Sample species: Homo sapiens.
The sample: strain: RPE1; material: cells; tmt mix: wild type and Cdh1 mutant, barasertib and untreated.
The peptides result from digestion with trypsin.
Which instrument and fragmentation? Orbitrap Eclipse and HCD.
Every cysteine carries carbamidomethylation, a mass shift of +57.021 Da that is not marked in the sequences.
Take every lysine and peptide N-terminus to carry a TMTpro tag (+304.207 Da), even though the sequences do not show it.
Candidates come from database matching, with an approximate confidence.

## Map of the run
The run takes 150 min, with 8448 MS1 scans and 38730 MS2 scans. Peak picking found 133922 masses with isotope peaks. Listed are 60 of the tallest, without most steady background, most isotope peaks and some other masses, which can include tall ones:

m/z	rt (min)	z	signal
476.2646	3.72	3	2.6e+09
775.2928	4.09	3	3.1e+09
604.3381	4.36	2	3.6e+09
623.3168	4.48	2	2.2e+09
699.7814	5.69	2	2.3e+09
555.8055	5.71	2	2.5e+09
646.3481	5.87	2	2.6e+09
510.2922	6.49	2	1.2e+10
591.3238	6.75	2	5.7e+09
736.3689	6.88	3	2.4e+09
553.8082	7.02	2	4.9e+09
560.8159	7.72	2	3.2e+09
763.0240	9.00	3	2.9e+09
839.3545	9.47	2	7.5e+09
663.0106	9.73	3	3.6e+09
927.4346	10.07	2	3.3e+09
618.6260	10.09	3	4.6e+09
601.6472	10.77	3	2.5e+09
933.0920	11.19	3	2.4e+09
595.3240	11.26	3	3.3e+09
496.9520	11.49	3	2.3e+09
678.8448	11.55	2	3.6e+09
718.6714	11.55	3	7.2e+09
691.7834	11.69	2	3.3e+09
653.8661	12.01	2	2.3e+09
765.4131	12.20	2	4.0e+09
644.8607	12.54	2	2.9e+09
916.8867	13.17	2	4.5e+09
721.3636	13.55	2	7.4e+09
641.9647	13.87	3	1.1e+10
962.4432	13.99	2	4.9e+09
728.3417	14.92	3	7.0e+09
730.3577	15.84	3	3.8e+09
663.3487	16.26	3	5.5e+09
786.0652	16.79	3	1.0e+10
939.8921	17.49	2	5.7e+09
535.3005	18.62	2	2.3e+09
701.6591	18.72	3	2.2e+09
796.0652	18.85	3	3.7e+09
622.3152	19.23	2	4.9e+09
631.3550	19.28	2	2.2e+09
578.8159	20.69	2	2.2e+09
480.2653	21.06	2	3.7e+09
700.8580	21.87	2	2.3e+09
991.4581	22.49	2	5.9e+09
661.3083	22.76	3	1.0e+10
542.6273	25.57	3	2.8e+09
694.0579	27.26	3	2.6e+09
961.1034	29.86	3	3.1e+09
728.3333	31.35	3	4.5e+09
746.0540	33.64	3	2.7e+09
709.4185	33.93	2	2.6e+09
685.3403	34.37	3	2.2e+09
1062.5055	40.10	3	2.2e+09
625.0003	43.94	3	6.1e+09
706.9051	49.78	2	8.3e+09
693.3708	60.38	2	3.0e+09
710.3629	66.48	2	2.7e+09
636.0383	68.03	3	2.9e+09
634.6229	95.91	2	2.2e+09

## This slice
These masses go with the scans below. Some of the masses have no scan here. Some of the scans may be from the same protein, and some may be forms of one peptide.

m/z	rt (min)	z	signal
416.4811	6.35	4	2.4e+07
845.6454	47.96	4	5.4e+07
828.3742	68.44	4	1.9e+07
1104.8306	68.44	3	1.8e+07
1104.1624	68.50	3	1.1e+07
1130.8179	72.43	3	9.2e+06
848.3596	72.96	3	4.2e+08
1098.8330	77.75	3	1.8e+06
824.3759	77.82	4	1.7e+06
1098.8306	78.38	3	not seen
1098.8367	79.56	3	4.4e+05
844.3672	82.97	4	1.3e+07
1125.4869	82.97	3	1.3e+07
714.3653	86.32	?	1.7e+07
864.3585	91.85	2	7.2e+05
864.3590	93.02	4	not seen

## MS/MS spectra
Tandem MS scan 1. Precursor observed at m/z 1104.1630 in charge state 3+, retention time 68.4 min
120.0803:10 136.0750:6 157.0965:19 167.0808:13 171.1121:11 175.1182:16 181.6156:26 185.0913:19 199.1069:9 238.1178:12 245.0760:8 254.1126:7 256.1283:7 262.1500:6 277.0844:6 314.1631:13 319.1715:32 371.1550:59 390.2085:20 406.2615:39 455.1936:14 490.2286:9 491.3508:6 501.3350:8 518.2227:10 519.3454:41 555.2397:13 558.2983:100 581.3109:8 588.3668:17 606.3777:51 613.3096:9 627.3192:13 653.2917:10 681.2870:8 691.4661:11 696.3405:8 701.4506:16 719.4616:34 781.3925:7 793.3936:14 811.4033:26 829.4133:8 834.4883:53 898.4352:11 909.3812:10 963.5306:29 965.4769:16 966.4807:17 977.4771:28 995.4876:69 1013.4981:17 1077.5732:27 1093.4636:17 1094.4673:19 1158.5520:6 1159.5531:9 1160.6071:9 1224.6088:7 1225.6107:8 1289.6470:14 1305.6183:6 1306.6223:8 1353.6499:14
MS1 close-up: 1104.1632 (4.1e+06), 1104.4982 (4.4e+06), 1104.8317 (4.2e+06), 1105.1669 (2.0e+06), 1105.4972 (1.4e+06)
Possible sequences:
1. TISIDENM[Oxidation]EPSPTGDFYPSPSS[Phospho]PAAGSR (secure, 98%)
Source protein: Nuclear factor 1 B-type (NFIB, O00712)
Ion assignments:
| m/z | ion |
|---|---|
| 175.12 | y1 +R |
| 262.15 | y2 +S |
| 319.17 | y3 +G |
| 390.21 | y4 +A |
| 558.30 | y6 +PA |
| 909.38 | y9 +PSS[Phospho] |
| 455.19 | y9^2+ |
| 1093.46 | y11 +PS |
| 406.26 | b1 +T |
| 519.35 | b2 +I |
| 606.38 | b3 +S |
| 719.46 | b4 +I |
| 834.49 | b5 +D |
| 963.53 | b6 +E |
| 1077.57 | b7 +N |
| 1224.61 | b8 +M[Oxidation] |
| 1353.65 | b9 +E |
| 627.32 | y7-H3PO4 |
| 314.16 | y7-H3PO4^2+ |
| 811.40 | y9-H3PO4 |
| 898.44 | y10-H3PO4 |
| 995.49 | y11-H3PO4 |
| 1158.55 | y12-H3PO4 |
| 1305.62 | y13-H3PO4 |
| 501.34 | b2-H2O |
| 588.37 | b3-H2O |
| 701.45 | b4-H2O |
| 1160.61 | b8-CH4SO |
| 1289.65 | b9-CH4SO |
| 491.35 | a2 |
| 691.47 | a4 |
| 157.10 | internal PS-CO |
| 167.08 | internal PS-H2O |
| 171.11 | internal PT-CO |
| 185.09 | internal PS |
| 199.11 | internal PT |
| 238.12 | internal PTG-H2O |
| 245.08 | internal DE |
| 256.13 | internal PTG |
| 277.08 | internal M[Oxidation]E |
| 371.16 | internal PTGD |
| 518.22 | internal PTGDF |
| 555.24 | internal PSPTGD |
| 681.29 | internal PTGDFY |
| 120.08 | imm F |
| 136.08 | imm Y |
| 1094.47 | y11 isotope |
| 1225.61 | b8 isotope |
| 1306.62 | y13-H3PO4 isotope |

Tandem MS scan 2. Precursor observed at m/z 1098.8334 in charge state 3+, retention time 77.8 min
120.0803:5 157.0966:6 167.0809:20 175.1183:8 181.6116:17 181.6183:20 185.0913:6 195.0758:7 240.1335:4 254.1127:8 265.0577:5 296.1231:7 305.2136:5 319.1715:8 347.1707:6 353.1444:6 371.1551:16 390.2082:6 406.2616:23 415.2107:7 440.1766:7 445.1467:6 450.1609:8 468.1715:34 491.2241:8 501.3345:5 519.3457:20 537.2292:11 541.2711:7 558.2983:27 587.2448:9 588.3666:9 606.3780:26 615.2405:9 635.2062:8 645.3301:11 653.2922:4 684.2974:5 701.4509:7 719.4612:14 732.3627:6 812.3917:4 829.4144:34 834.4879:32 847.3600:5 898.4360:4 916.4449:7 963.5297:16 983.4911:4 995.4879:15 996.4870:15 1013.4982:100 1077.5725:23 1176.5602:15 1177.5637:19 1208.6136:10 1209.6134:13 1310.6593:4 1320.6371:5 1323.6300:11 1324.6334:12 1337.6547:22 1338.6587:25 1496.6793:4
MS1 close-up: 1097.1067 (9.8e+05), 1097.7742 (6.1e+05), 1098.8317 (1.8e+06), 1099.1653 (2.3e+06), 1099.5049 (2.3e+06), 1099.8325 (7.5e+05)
Relative to scan 1, this peptide measures about 15.99 Da lighter. Shared peaks include that scan's b4, b5, b6, b7, y1, y3, y4 and y6. Shifted by that mass: that scan's b8 to 1208.61, b9 to 1337.65.
Possible sequences:
1. TISIDENMEPS[Phospho]PTGDFYPSPSSPAAGSR (probable, 85%)
2. TISIDENMEPSPT[Phospho]GDFYPSPSSPAAGSR (outside chance, 15%)
The fragments leave the site open.
Source protein: Nuclear factor 1 B-type (NFIB, O00712)
Ion assignments under the best match:
| m/z | ion |
|---|---|
| 175.12 | y1 +R |
| 319.17 | y3 +GS |
| 390.21 | y4 +A |
| 558.30 | y6 +PA |
| 645.33 | y7 +S |
| 732.36 | y8 +S |
| 829.41 | y9 +P |
| 415.21 | y9^2+ |
| 916.44 | y10 +S |
| 1013.50 | y11 +P |
| 1176.56 | y12 +Y |
| 1323.63 | y13 +F |
| 406.26 | b1 +T |
| 519.35 | b2 +I |
| 606.38 | b3 +S |
| 719.46 | b4 +I |
| 834.49 | b5 +D |
| 963.53 | b6 +E |
| 1077.57 | b7 +N |
| 1208.61 | b8 +M |
| 1337.65 | b9 +E |
| 541.27 | y6-NH3 |
| 812.39 | y9-NH3 |
| 898.44 | y10-H2O |
| 995.49 | y11-H2O |
| 501.33 | b2-H2O |
| 588.37 | b3-H2O |
| 701.45 | b4-H2O |
| 1320.64 | b9-NH3 |
| 157.10 | internal PS-CO |
| 167.08 | internal PS-H2O |
| 185.09 | internal PS |
| 240.13 | internal PAA |
| 265.06 | internal PS[Phospho] |
| 371.16 | internal PTGD |
| 635.21 | internal PS[Phospho]PTGD |
| 120.08 | imm F |
| 305.21 | intact tag |
| 996.49 | y11-H2O isotope |
| 1177.56 | y12 isotope |
| 1209.61 | b8 isotope |
| 1324.63 | y13 isotope |
| 1338.66 | b9 isotope |

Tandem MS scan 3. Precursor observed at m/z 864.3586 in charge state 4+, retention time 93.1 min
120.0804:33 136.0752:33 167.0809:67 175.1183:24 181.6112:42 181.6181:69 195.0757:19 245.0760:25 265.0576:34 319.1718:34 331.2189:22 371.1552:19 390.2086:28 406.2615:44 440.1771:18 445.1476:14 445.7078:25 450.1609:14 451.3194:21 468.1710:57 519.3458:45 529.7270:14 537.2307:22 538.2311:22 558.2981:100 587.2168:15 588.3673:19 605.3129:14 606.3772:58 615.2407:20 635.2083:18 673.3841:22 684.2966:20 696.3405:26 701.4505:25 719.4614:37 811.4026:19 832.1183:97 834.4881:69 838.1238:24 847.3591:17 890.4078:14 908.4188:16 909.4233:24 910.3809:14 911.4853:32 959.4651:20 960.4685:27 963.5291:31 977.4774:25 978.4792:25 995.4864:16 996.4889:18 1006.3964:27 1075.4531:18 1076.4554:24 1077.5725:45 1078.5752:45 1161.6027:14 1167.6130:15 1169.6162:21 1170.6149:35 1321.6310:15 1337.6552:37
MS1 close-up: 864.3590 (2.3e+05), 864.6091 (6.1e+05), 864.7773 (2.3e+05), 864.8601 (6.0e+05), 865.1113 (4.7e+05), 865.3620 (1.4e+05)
Relative to scan 2, the neutral mass is about 159.93 Da heavier. Shared peaks include scan 2's b5, b6, b7, b9, y1, y3, y4 and y6.
Possible sequences:
1. TISIDENMEPS[Phospho]PTGDFYPS[Phospho]PSS[Phospho]PAAGSR (uncertain, 55%)
2. TISIDENMEPS[Phospho]PTGDFYPS[Phospho]PS[Phospho]SPAAGSR (outside chance, 15%)
3. TISIDENMEPSPT[Phospho]GDFYPS[Phospho]PSS[Phospho]PAAGSR (outside chance, 10%)
4. TISIDENMEPSPTGDFY[Phospho]PS[Phospho]PSS[Phospho]PAAGSR (outside chance, 5%)
The fragments leave the site open.
Source protein: Nuclear factor 1 B-type (NFIB, O00712)
Ion assignments under the best match:
| m/z | ion |
|---|---|
| 175.12 | y1 +R |
| 319.17 | y3 +GS |
| 390.21 | y4 +A |
| 558.30 | y6 +PA |
| 587.22 | y11^2+ |
| 406.26 | b1 +T |
| 519.35 | b2 +I |
| 606.38 | b3 +S |
| 719.46 | b4 +I |
| 834.49 | b5 +D |
| 963.53 | b6 +E |
| 1077.57 | b7 +N |
| 1337.66 | b9 +ME |
| 811.40 | y9-H3PO4 |
| 1075.45 | y11-H3PO4 |
| 538.23 | y11-H3PO4^2+ |
| 588.37 | b3-H2O |
| 701.45 | b4-H2O |
| 371.16 | internal PTGD |
| 635.21 | internal PS[Phospho]PTGD |
| 120.08 | imm F |
| 136.08 | imm Y |
| 1076.46 | y11-H3PO4 isotope |
| 1078.58 | b7 isotope |

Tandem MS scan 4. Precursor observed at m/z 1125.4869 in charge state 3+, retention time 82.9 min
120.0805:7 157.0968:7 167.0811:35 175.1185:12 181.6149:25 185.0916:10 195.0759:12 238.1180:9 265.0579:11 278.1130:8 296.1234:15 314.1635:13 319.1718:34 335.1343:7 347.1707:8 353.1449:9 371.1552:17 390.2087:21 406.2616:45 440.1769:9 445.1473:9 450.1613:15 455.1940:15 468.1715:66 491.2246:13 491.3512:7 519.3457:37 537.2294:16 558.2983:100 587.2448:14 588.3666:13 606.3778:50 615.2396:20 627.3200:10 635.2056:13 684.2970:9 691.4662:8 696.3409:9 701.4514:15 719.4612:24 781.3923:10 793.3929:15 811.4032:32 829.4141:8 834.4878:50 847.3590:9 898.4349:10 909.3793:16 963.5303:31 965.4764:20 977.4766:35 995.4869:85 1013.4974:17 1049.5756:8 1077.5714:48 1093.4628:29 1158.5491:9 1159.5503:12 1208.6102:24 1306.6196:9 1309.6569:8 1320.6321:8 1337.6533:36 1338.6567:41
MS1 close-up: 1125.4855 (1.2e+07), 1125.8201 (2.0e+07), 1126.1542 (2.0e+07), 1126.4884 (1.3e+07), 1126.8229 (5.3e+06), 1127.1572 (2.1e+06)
Relative to scan 2, the neutral mass is about 79.96 Da heavier. Recurring here: scan 2's b6, b7, b8, b9, y1, y3, y4 and y6. Shifted by that mass, divided by the ion's charge: that scan's y9 to 909.38, y9^2+ to 455.19, y11 to 1093.46.
Possible sequences:
1. TISIDENMEPS[Phospho]PTGDFYPSPSS[Phospho]PAAGSR (probable, 85%)
2. TISIDENMEPSPT[Phospho]GDFYPSPSS[Phospho]PAAGSR (outside chance, 10%)
The fragments leave the site open.
Source protein: Nuclear factor 1 B-type (NFIB, O00712)
Ion assignments under the best match:
| m/z | ion |
|---|---|
| 175.12 | y1 +R |
| 319.17 | y3 +GS |
| 390.21 | y4 +A |
| 558.30 | y6 +PA |
| 909.38 | y9 +PSS[Phospho] |
| 455.19 | y9^2+ |
| 1093.46 | y11 +PS |
| 406.26 | b1 +T |
| 519.35 | b2 +I |
| 606.38 | b3 +S |
| 719.46 | b4 +I |
| 834.49 | b5 +D |
| 963.53 | b6 +E |
| 1077.57 | b7 +N |
| 1208.61 | b8 +M |
| 1337.65 | b9 +E |
| 627.32 | y7-H3PO4 |
| 314.16 | y7-H3PO4^2+ |
| 811.40 | y9-H3PO4 |
| 898.43 | y10-H3PO4 |
| 995.49 | y11-H3PO4 |
| 1158.55 | y12-H3PO4 |
| 588.37 | b3-H2O |
| 701.45 | b4-H2O |
| 1320.63 | b9-NH3 |
| 491.35 | a2 |
| 691.47 | a4 |
| 1049.58 | a7 |
| 1309.66 | a9 |
| 157.10 | internal PS-CO |
| 167.08 | internal PS-H2O |
| 185.09 | internal PS |
| 265.06 | internal PS[Phospho] |
| 371.16 | internal PTGD |
| 635.21 | internal PS[Phospho]PTGD |
| 120.08 | imm F |
| 1159.55 | y12-H3PO4 isotope |
| 1338.66 | b9 isotope |

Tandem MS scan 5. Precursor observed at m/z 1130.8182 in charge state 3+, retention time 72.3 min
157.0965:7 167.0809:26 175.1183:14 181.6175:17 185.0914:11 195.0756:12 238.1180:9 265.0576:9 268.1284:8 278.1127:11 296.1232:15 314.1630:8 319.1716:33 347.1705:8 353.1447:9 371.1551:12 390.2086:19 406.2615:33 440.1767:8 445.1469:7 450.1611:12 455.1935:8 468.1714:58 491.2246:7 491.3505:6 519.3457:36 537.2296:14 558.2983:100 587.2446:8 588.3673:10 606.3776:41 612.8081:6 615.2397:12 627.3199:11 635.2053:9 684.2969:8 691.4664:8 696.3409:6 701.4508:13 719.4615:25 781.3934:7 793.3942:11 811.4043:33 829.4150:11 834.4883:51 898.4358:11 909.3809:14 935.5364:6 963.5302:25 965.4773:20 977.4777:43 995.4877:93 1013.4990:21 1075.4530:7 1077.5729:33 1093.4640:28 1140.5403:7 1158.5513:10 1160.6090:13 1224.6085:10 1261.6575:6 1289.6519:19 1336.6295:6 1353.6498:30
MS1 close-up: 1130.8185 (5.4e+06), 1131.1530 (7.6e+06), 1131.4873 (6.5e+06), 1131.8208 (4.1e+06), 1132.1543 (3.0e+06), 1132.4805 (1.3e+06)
Relative to scan 1, this peptide measures about 79.97 Da heavier. Recurring here: scan 1's b9, y1, y3, y4, y6, y9, y9^2+ and y11.
Possible sequences:
1. TISIDENM[Oxidation]EPS[Phospho]PTGDFYPSPSS[Phospho]PAAGSR (probable, 85%)
2. TISIDENM[Oxidation]EPSPT[Phospho]GDFYPSPSS[Phospho]PAAGSR (outside chance, 10%)
The fragments leave the site open.
Source protein: Nuclear factor 1 B-type (NFIB, O00712)
Ion assignments under the best match:
| m/z | ion |
|---|---|
| 175.12 | y1 +R |
| 319.17 | y3 +GS |
| 390.21 | y4 +A |
| 558.30 | y6 +PA |
| 909.38 | y9 +PSS[Phospho] |
| 455.19 | y9^2+ |
| 1093.46 | y11 +PS |
| 406.26 | b1 +T |
| 519.35 | b2 +I |
| 606.38 | b3 +S |
| 719.46 | b4 +I |
| 834.49 | b5 +D |
| 963.53 | b6 +E |
| 1077.57 | b7 +N |
| 1224.61 | b8 +M[Oxidation] |
| 1353.65 | b9 +E |
| 627.32 | y7-H3PO4 |
| 314.16 | y7-H3PO4^2+ |
| 811.40 | y9-H3PO4 |
| 898.44 | y10-H3PO4 |
| 995.49 | y11-H3PO4 |
| 1075.45 | y11-H2O |
| 1158.55 | y12-H3PO4 |
| 588.37 | b3-H2O |
| 701.45 | b4-H2O |
| 1160.61 | b8-CH4SO |
| 1289.65 | b9-CH4SO |
| 1336.63 | b9-NH3 |
| 491.35 | a2 |
| 691.47 | a4 |
| 935.54 | a6 |
| 157.10 | internal PS-CO |
| 167.08 | internal PS-H2O |
| 185.09 | internal PS |
| 265.06 | internal PS[Phospho] |
| 371.16 | internal PTGD |
| 635.21 | internal PS[Phospho]PTGD |

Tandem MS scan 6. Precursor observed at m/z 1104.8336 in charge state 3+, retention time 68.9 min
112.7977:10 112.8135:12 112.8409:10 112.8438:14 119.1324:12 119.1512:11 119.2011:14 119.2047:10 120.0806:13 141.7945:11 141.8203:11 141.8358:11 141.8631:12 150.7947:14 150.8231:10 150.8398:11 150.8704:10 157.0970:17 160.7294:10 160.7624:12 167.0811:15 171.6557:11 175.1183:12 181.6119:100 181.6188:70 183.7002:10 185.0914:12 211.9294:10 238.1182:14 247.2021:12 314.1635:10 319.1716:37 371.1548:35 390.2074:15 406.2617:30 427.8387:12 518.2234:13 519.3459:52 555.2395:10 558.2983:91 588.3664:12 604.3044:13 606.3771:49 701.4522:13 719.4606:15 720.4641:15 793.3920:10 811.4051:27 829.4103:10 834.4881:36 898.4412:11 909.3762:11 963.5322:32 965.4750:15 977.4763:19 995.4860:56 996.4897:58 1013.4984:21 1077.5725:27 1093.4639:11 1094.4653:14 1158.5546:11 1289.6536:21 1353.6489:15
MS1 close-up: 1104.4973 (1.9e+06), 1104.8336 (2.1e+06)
Possible sequences:
1. TISIDENM[Oxidation]EPSPTGDFYPSPSS[Phospho]PAAGSR picked at isotope +2 (probable, 85%)
2. TISIDENM[Oxidation]EPSPTGDFYPSPS[Phospho]SPAAGSR picked at isotope +2 (outside chance, 5%)
3. TISIDENM[Oxidation]EPSPTGDFYPS[Phospho]PSSPAAGSR picked at isotope +2 (outside chance, 5%)
The fragments leave the site open.
Source protein: Nuclear factor 1 B-type (NFIB, O00712)
Ion assignments under the best match:
| m/z | ion |
|---|---|
| 175.12 | y1 +R |
| 319.17 | y3 +GS |
| 390.21 | y4 +A |
| 558.30 | y6 +PA |
| 909.38 | y9 +PSS[Phospho] |
| 1093.46 | y11 +PS |
| 406.26 | b1 +T |
| 519.35 | b2 +I |
| 606.38 | b3 +S |
| 719.46 | b4 +I |
| 834.49 | b5 +D |
| 963.53 | b6 +E |
| 1077.57 | b7 +N |
| 1353.65 | b9 +M[Oxidation]E |
| 314.16 | y7-H3PO4^2+ |
| 811.41 | y9-H3PO4 |
| 898.44 | y10-H3PO4 |
| 995.49 | y11-H3PO4 |
| 1158.55 | y12-H3PO4 |
| 588.37 | b3-H2O |
| 701.45 | b4-H2O |
| 1289.65 | b9-CH4SO |
| 157.10 | internal PS-CO |
| 167.08 | internal PS-H2O |
| 185.09 | internal PS |
| 371.15 | internal PTGD |
| 518.22 | internal PTGDF |
| 555.24 | internal PSPTGD |
| 120.08 | imm F |
| 720.46 | b4 isotope |
| 996.49 | y11-H3PO4 isotope |
| 1094.47 | y11 isotope |

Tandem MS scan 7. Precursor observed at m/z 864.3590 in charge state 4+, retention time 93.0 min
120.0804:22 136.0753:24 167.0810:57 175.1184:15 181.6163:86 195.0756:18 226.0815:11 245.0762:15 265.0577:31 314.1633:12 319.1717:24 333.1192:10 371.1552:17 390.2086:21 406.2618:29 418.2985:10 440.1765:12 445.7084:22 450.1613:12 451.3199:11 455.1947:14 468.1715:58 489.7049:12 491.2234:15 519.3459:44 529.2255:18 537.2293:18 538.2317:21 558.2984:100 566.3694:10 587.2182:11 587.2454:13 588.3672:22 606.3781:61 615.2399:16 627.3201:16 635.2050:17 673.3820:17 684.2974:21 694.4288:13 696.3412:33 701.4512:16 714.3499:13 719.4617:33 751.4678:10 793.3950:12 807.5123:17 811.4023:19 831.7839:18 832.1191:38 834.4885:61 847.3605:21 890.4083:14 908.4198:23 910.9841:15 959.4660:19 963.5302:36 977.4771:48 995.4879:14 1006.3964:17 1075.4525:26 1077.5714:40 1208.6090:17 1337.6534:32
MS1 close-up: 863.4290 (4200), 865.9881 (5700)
Against scan 4, this peptide measures about 79.97 Da heavier. Shared peaks include that scan's b7, b8, b9, y1, y3, y4, y6 and y9^2+.
Possible sequences:
1. TISIDENMEPS[Phospho]PTGDFYPS[Phospho]PSS[Phospho]PAAGSR (favoured, 80%)
2. TISIDENMEPSPT[Phospho]GDFYPS[Phospho]PSS[Phospho]PAAGSR (outside chance, 10%)
3. TISIDENMEPSPTGDFY[Phospho]PS[Phospho]PSS[Phospho]PAAGSR (outside chance, 5%)
The fragments leave the site open.
Source protein: Nuclear factor 1 B-type (NFIB, O00712)
Ion assignments under the best match:
| m/z | ion |
|---|---|
| 175.12 | y1 +R |
| 319.17 | y3 +GS |
| 390.21 | y4 +A |
| 558.30 | y6 +PA |
| 455.19 | y9^2+ +PSS[Phospho] |
| 587.22 | y11^2+ +PS[Phospho] |
| 406.26 | b1 +T |
| 519.35 | b2 +I |
| 606.38 | b3 +S |
| 719.46 | b4 +I |
| 834.49 | b5 +D |
| 963.53 | b6 +E |
| 1077.57 | b7 +N |
| 1208.61 | b8 +M |
| 1337.65 | b9 +E |
| 627.32 | y7-H3PO4 |
| 314.16 | y7-H3PO4^2+ |
| 714.35 | y8-H3PO4 |
| 811.40 | y9-H3PO4 |
| 489.70 | y10-H3PO4^2+ |
| 1075.45 | y11-H3PO4 |
| 538.23 | y11-H3PO4^2+ |
| 588.37 | b3-H2O |
| 701.45 | b4-H2O |
| 245.08 | internal DE |
| 265.06 | internal PS[Phospho] |
| 371.16 | internal PTGD |
| 635.21 | internal PS[Phospho]PTGD |
| 120.08 | imm F |
| 136.08 | imm Y |

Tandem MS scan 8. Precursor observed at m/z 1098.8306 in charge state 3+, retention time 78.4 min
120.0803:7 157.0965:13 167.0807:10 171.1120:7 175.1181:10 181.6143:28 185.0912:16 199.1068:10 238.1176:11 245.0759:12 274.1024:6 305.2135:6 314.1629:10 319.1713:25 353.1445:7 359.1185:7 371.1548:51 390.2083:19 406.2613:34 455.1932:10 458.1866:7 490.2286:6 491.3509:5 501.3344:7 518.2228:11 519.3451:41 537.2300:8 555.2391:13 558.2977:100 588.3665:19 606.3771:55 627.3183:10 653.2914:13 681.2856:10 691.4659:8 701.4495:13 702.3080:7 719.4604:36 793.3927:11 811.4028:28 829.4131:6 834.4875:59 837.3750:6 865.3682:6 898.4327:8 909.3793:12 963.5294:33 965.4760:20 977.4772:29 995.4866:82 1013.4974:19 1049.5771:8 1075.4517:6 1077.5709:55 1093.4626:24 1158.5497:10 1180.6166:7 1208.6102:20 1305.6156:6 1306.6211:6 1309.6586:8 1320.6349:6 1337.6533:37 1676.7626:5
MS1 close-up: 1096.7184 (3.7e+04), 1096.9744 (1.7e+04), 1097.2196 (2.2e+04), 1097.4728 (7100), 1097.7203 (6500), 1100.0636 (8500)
Same precursor as scan 2. A modification may sit on another residue here, which would move the fragments between the two sites. The peaks in common include scan 2's b6, b7, b8, b9, y1, y3, y4 and y6.
Possible sequences:
1. TISIDENMEPSPTGDFYPSPSS[Phospho]PAAGSR (secure, 98%)
Source protein: Nuclear factor 1 B-type (NFIB, O00712)
Ion assignments:
| m/z | ion |
|---|---|
| 175.12 | y1 +R |
| 319.17 | y3 +GS |
| 390.21 | y4 +A |
| 558.30 | y6 +PA |
| 909.38 | y9 +PSS[Phospho] |
| 455.19 | y9^2+ |
| 1093.46 | y11 +PS |
| 406.26 | b1 +T |
| 519.35 | b2 +I |
| 606.38 | b3 +S |
| 719.46 | b4 +I |
| 834.49 | b5 +D |
| 963.53 | b6 +E |
| 1077.57 | b7 +N |
| 1208.61 | b8 +M |
| 1337.65 | b9 +E |
| 627.32 | y7-H3PO4 |
| 314.16 | y7-H3PO4^2+ |
| 811.40 | y9-H3PO4 |
| 898.43 | y10-H3PO4 |
| 995.49 | y11-H3PO4 |
| 1075.45 | y11-H2O |
| 1158.55 | y12-H3PO4 |
| 1305.62 | y13-H3PO4 |
| 501.33 | b2-H2O |
| 588.37 | b3-H2O |
| 701.45 | b4-H2O |
| 1320.63 | b9-NH3 |
| 491.35 | a2 |
| 691.47 | a4 |
| 1049.58 | a7 |
| 1180.62 | a8 |
| 1309.66 | a9 |
| 157.10 | internal PS-CO |
| 167.08 | internal PS-H2O |
| 171.11 | internal PT-CO |
| 185.09 | internal PS |
| 199.11 | internal PT |
| 245.08 | internal DE |
| 274.10 | internal TGD |
| 359.12 | internal DEN |
| 371.15 | internal PTGD |
| 518.22 | internal PTGDF |
| 555.24 | internal PSPTGD |
| 681.29 | internal PTGDFY |
| 120.08 | imm F |
| 305.21 | intact tag |
| 1306.62 | y13-H3PO4 isotope |

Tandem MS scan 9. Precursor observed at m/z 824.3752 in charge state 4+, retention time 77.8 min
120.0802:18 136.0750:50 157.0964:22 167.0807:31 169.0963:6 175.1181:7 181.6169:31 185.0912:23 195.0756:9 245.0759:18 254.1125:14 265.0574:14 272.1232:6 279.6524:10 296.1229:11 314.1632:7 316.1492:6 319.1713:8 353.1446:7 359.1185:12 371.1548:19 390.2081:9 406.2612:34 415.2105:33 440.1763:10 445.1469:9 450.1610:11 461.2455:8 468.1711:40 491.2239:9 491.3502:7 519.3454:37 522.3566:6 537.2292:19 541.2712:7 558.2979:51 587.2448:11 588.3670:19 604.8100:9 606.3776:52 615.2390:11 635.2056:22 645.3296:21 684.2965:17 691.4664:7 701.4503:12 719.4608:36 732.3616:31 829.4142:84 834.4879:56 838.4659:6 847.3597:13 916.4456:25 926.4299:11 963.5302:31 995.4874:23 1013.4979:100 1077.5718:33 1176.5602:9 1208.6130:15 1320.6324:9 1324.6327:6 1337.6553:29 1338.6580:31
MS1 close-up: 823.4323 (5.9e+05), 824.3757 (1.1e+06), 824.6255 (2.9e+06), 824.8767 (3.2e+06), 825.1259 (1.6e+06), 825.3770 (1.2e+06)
The same neutral mass as scan 8, at another charge. A modification may sit on another residue here, which would move the fragments between the two sites. Shared peaks include scan 8's b6, b7, b8, b9, y1, y3, y4 and y6.
Possible sequences:
1. TISIDENMEPS[Phospho]PTGDFYPSPSSPAAGSR (probable, 90%)
2. TISIDENMEPSPT[Phospho]GDFYPSPSSPAAGSR (outside chance, 10%)
The fragments leave the site open.
Source protein: Nuclear factor 1 B-type (NFIB, O00712)
Ion assignments under the best match:
| m/z | ion |
|---|---|
| 175.12 | y1 +R |
| 319.17 | y3 +GS |
| 390.21 | y4 +A |
| 461.25 | y5 +A |
| 558.30 | y6 +P |
| 279.65 | y6^2+ |
| 645.33 | y7 +S |
| 732.36 | y8 +S |
| 829.41 | y9 +P |
| 415.21 | y9^2+ |
| 916.45 | y10 +S |
| 1013.50 | y11 +P |
| 1176.56 | y12 +Y |
| 406.26 | b1 +T |
| 519.35 | b2 +I |
| 606.38 | b3 +S |
| 719.46 | b4 +I |
| 834.49 | b5 +D |
| 963.53 | b6 +E |
| 1077.57 | b7 +N |
| 1208.61 | b8 +M |
| 1337.66 | b9 +E |
| 541.27 | y6-NH3 |
| 314.16 | y7-H2O^2+ |
| 995.49 | y11-H2O |
| 588.37 | b3-H2O |
| 701.45 | b4-H2O |
| 1320.63 | b9-NH3 |
| 491.35 | a2 |
| 691.47 | a4 |
| 157.10 | internal PS-CO |
| 167.08 | internal PS-H2O |
| 169.10 | internal PA |
| 185.09 | internal PS |
| 245.08 | internal DE |
| 254.11 | internal SPS-H2O |
| 265.06 | internal PS[Phospho] |
| 272.12 | internal SPS |
| 316.15 | internal SID |
| 359.12 | internal DEN |
| 371.15 | internal PTGD |
| 635.21 | internal PS[Phospho]PTGD |
| 120.08 | imm F |
| 136.08 | imm Y |
| 1338.66 | b9 isotope |

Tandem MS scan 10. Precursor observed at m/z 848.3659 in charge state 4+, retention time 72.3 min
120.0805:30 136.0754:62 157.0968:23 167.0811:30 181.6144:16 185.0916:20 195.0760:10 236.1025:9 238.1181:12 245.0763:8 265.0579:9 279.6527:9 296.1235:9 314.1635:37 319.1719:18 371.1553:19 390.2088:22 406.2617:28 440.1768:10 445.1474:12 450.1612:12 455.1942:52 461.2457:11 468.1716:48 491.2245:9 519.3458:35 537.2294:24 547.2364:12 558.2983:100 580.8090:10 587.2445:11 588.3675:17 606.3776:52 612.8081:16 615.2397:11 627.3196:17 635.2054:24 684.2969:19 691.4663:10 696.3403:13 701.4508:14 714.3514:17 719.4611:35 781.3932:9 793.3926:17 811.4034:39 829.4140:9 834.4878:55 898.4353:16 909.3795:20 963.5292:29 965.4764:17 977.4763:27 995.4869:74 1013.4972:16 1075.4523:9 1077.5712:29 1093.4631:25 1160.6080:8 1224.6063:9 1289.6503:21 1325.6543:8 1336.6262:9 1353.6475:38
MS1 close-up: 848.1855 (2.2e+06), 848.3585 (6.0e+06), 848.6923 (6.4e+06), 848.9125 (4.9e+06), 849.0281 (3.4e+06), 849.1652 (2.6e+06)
Same neutral mass as scan 5, at another charge and at about the same time. The peaks in common include that scan's b8, b9, y3, y4, y6, y9, y9^2+ and y11.
Possible sequences:
1. TISIDENM[Oxidation]EPS[Phospho]PTGDFYPSPSS[Phospho]PAAGSR (probable, 85%)
2. TISIDENM[Oxidation]EPSPT[Phospho]GDFYPSPSS[Phospho]PAAGSR (outside chance, 10%)
The fragments leave the site open.
Source protein: Nuclear factor 1 B-type (NFIB, O00712)
Ion assignments under the best match:
| m/z | ion |
|---|---|
| 319.17 | y3 +GSR |
| 390.21 | y4 +A |
| 461.25 | y5 +A |
| 558.30 | y6 +P |
| 279.65 | y6^2+ |
| 909.38 | y9 +PSS[Phospho] |
| 455.19 | y9^2+ |
| 1093.46 | y11 +PS |
| 547.24 | y11^2+ |
| 406.26 | b1 +T |
| 519.35 | b2 +I |
| 606.38 | b3 +S |
| 719.46 | b4 +I |
| 834.49 | b5 +D |
| 963.53 | b6 +E |
| 1077.57 | b7 +N |
| 1224.61 | b8 +M[Oxidation] |
| 1353.65 | b9 +E |
| 627.32 | y7-H3PO4 |
| 314.16 | y7-H3PO4^2+ |
| 714.35 | y8-H3PO4 |
| 811.40 | y9-H3PO4 |
| 898.44 | y10-H3PO4 |
| 995.49 | y11-H3PO4 |
| 1075.45 | y11-H2O |
| 588.37 | b3-H2O |
| 701.45 | b4-H2O |
| 1160.61 | b8-CH4SO |
| 1289.65 | b9-CH4SO |
| 1336.63 | b9-NH3 |
| 691.47 | a4 |
| 1325.65 | a9 |
| 157.10 | internal PS-CO |
| 167.08 | internal PS-H2O |
| 185.09 | internal PS |
| 245.08 | internal DE |
| 265.06 | internal PS[Phospho] |
| 371.16 | internal PTGD |
| 635.21 | internal PS[Phospho]PTGD |
| 120.08 | imm F |
| 136.08 | imm Y |

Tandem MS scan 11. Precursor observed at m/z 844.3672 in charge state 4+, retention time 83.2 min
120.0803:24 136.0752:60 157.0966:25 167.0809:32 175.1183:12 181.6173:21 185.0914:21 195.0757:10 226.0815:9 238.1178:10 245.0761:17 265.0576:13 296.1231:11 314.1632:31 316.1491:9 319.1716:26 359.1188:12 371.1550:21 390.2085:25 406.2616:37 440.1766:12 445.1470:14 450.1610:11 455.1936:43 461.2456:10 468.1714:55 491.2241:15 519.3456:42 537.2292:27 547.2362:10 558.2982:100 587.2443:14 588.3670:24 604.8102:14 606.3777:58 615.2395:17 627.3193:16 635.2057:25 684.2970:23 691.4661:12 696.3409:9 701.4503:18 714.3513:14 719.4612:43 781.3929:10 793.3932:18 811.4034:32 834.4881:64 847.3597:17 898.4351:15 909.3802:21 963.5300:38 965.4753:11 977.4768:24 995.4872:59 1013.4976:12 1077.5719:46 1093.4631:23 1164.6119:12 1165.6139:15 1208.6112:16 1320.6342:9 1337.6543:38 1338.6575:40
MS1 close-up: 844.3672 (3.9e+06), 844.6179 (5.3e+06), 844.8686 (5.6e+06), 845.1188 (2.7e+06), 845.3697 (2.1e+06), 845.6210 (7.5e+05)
Same neutral mass as scan 4, at another charge and at about the same time. Shared peaks include that scan's b9, y1, y3, y4, y6, y9, y9^2+ and y11.
Possible sequences:
1. TISIDENMEPS[Phospho]PTGDFYPSPSS[Phospho]PAAGSR (probable, 85%)
2. TISIDENMEPSPT[Phospho]GDFYPSPSS[Phospho]PAAGSR (outside chance, 10%)
The fragments leave the site open.
Source protein: Nuclear factor 1 B-type (NFIB, O00712)
Ion assignments under the best match:
| m/z | ion |
|---|---|
| 175.12 | y1 +R |
| 319.17 | y3 +GS |
| 390.21 | y4 +A |
| 461.25 | y5 +A |
| 558.30 | y6 +P |
| 909.38 | y9 +PSS[Phospho] |
| 455.19 | y9^2+ |
| 1093.46 | y11 +PS |
| 547.24 | y11^2+ |
| 406.26 | b1 +T |
| 519.35 | b2 +I |
| 606.38 | b3 +S |
| 719.46 | b4 +I |
| 834.49 | b5 +D |
| 963.53 | b6 +E |
| 1077.57 | b7 +N |
| 1208.61 | b8 +M |
| 1337.65 | b9 +E |
| 627.32 | y7-H3PO4 |
| 314.16 | y7-H3PO4^2+ |
| 714.35 | y8-H3PO4 |
| 811.40 | y9-H3PO4 |
| 898.44 | y10-H3PO4 |
| 995.49 | y11-H3PO4 |
| 588.37 | b3-H2O |
| 701.45 | b4-H2O |
| 1320.63 | b9-NH3 |
| 691.47 | a4 |
| 157.10 | internal PS-CO |
| 167.08 | internal PS-H2O |
| 185.09 | internal PS |
| 245.08 | internal DE |
| 265.06 | internal PS[Phospho] |
| 316.15 | internal SID |
| 359.12 | internal DEN |
| 371.16 | internal PTGD |
| 635.21 | internal PS[Phospho]PTGD |
| 120.08 | imm F |
| 136.08 | imm Y |
| 1338.66 | b9 isotope |

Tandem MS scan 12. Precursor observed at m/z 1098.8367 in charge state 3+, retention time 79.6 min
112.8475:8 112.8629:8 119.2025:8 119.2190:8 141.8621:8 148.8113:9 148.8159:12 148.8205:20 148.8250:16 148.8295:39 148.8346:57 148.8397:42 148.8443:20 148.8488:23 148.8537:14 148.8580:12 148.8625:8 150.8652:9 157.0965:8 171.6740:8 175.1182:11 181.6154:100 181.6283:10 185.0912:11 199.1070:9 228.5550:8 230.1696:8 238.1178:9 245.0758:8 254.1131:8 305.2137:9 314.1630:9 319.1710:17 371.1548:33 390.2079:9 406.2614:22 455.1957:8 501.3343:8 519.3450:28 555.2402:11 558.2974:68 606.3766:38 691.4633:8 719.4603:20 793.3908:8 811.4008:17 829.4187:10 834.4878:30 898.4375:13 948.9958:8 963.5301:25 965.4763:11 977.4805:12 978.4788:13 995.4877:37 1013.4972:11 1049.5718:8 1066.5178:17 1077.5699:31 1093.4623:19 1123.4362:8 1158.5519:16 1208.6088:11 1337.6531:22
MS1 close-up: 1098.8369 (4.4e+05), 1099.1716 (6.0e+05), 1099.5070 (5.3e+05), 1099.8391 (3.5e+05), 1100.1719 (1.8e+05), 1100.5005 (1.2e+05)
The same precursor as scan 2, but 2 min later. A modification may sit on another residue here, which would move the fragments between the two sites. Recurring here: that scan's b6, b7, b8, b9, y1, y3, y4 and y6.
Possible sequences:
1. TISIDENMEPSPTGDFYPSPSS[Phospho]PAAGSR (favoured, 75%)
2. TISIDENMEPSPTGDFYPS[Phospho]PSSPAAGSR (outside chance, 15%)
3. TISIDENMEPSPTGDFYPSPS[Phospho]SPAAGSR (outside chance, 10%)
The fragments leave the site open.
Source protein: Nuclear factor 1 B-type (NFIB, O00712)
Ion assignments under the best match:
| m/z | ion |
|---|---|
| 175.12 | y1 +R |
| 319.17 | y3 +GS |
| 390.21 | y4 +A |
| 558.30 | y6 +PA |
| 455.20 | y9^2+ +PSS[Phospho] |
| 1093.46 | y11 +PS |
| 406.26 | b1 +T |
| 519.35 | b2 +I |
| 606.38 | b3 +S |
| 719.46 | b4 +I |
| 834.49 | b5 +D |
| 963.53 | b6 +E |
| 1077.57 | b7 +N |
| 1208.61 | b8 +M |
| 1337.65 | b9 +E |
| 314.16 | y7-H3PO4^2+ |
| 811.40 | y9-H3PO4 |
| 898.44 | y10-H3PO4 |
| 995.49 | y11-H3PO4 |
| 1158.55 | y12-H3PO4 |
| 501.33 | b2-H2O |
| 691.46 | a4 |
| 1049.57 | a7 |
| 157.10 | internal PS-CO |
| 185.09 | internal PS |
| 199.11 | internal PT |
| 245.08 | internal DE |
| 371.15 | internal PTGD |
| 555.24 | internal PSPTGD |
| 305.21 | intact tag |

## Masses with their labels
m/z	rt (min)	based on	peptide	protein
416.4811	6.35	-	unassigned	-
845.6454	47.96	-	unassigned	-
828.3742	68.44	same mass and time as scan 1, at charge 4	TISIDENM[Oxidation]EPSPTGDFYPSPSS[Phospho]PAAGSR	NFIB
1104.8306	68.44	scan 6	TISIDENM[Oxidation]EPSPTGDFYPSPSS[Phospho]PAAGSR picked at isotope +2 (site uncertain)	NFIB
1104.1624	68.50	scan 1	TISIDENM[Oxidation]EPSPTGDFYPSPSS[Phospho]PAAGSR	NFIB
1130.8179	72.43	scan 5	TISIDENM[Oxidation]EPS[Phospho]PTGDFYPSPSS[Phospho]PAAGSR (site uncertain)	NFIB
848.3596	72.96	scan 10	TISIDENM[Oxidation]EPS[Phospho]PTGDFYPSPSS[Phospho]PAAGSR (site uncertain)	NFIB
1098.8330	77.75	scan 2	TISIDENMEPS[Phospho]PTGDFYPSPSSPAAGSR (site uncertain)	NFIB
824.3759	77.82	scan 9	TISIDENMEPS[Phospho]PTGDFYPSPSSPAAGSR (site uncertain)	NFIB
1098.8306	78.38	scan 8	TISIDENMEPSPTGDFYPSPSS[Phospho]PAAGSR	NFIB
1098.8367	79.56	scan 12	TISIDENMEPSPTGDFYPSPSS[Phospho]PAAGSR (site uncertain)	NFIB
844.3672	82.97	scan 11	TISIDENMEPS[Phospho]PTGDFYPSPSS[Phospho]PAAGSR (site uncertain)	NFIB
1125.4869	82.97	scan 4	TISIDENMEPS[Phospho]PTGDFYPSPSS[Phospho]PAAGSR (site uncertain)	NFIB
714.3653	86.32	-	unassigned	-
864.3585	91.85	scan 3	TISIDENMEPS[Phospho]PTGDFYPS[Phospho]PSS[Phospho]PAAGSR (site uncertain)	NFIB
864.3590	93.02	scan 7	TISIDENMEPS[Phospho]PTGDFYPS[Phospho]PSS[Phospho]PAAGSR (site uncertain)	NFIB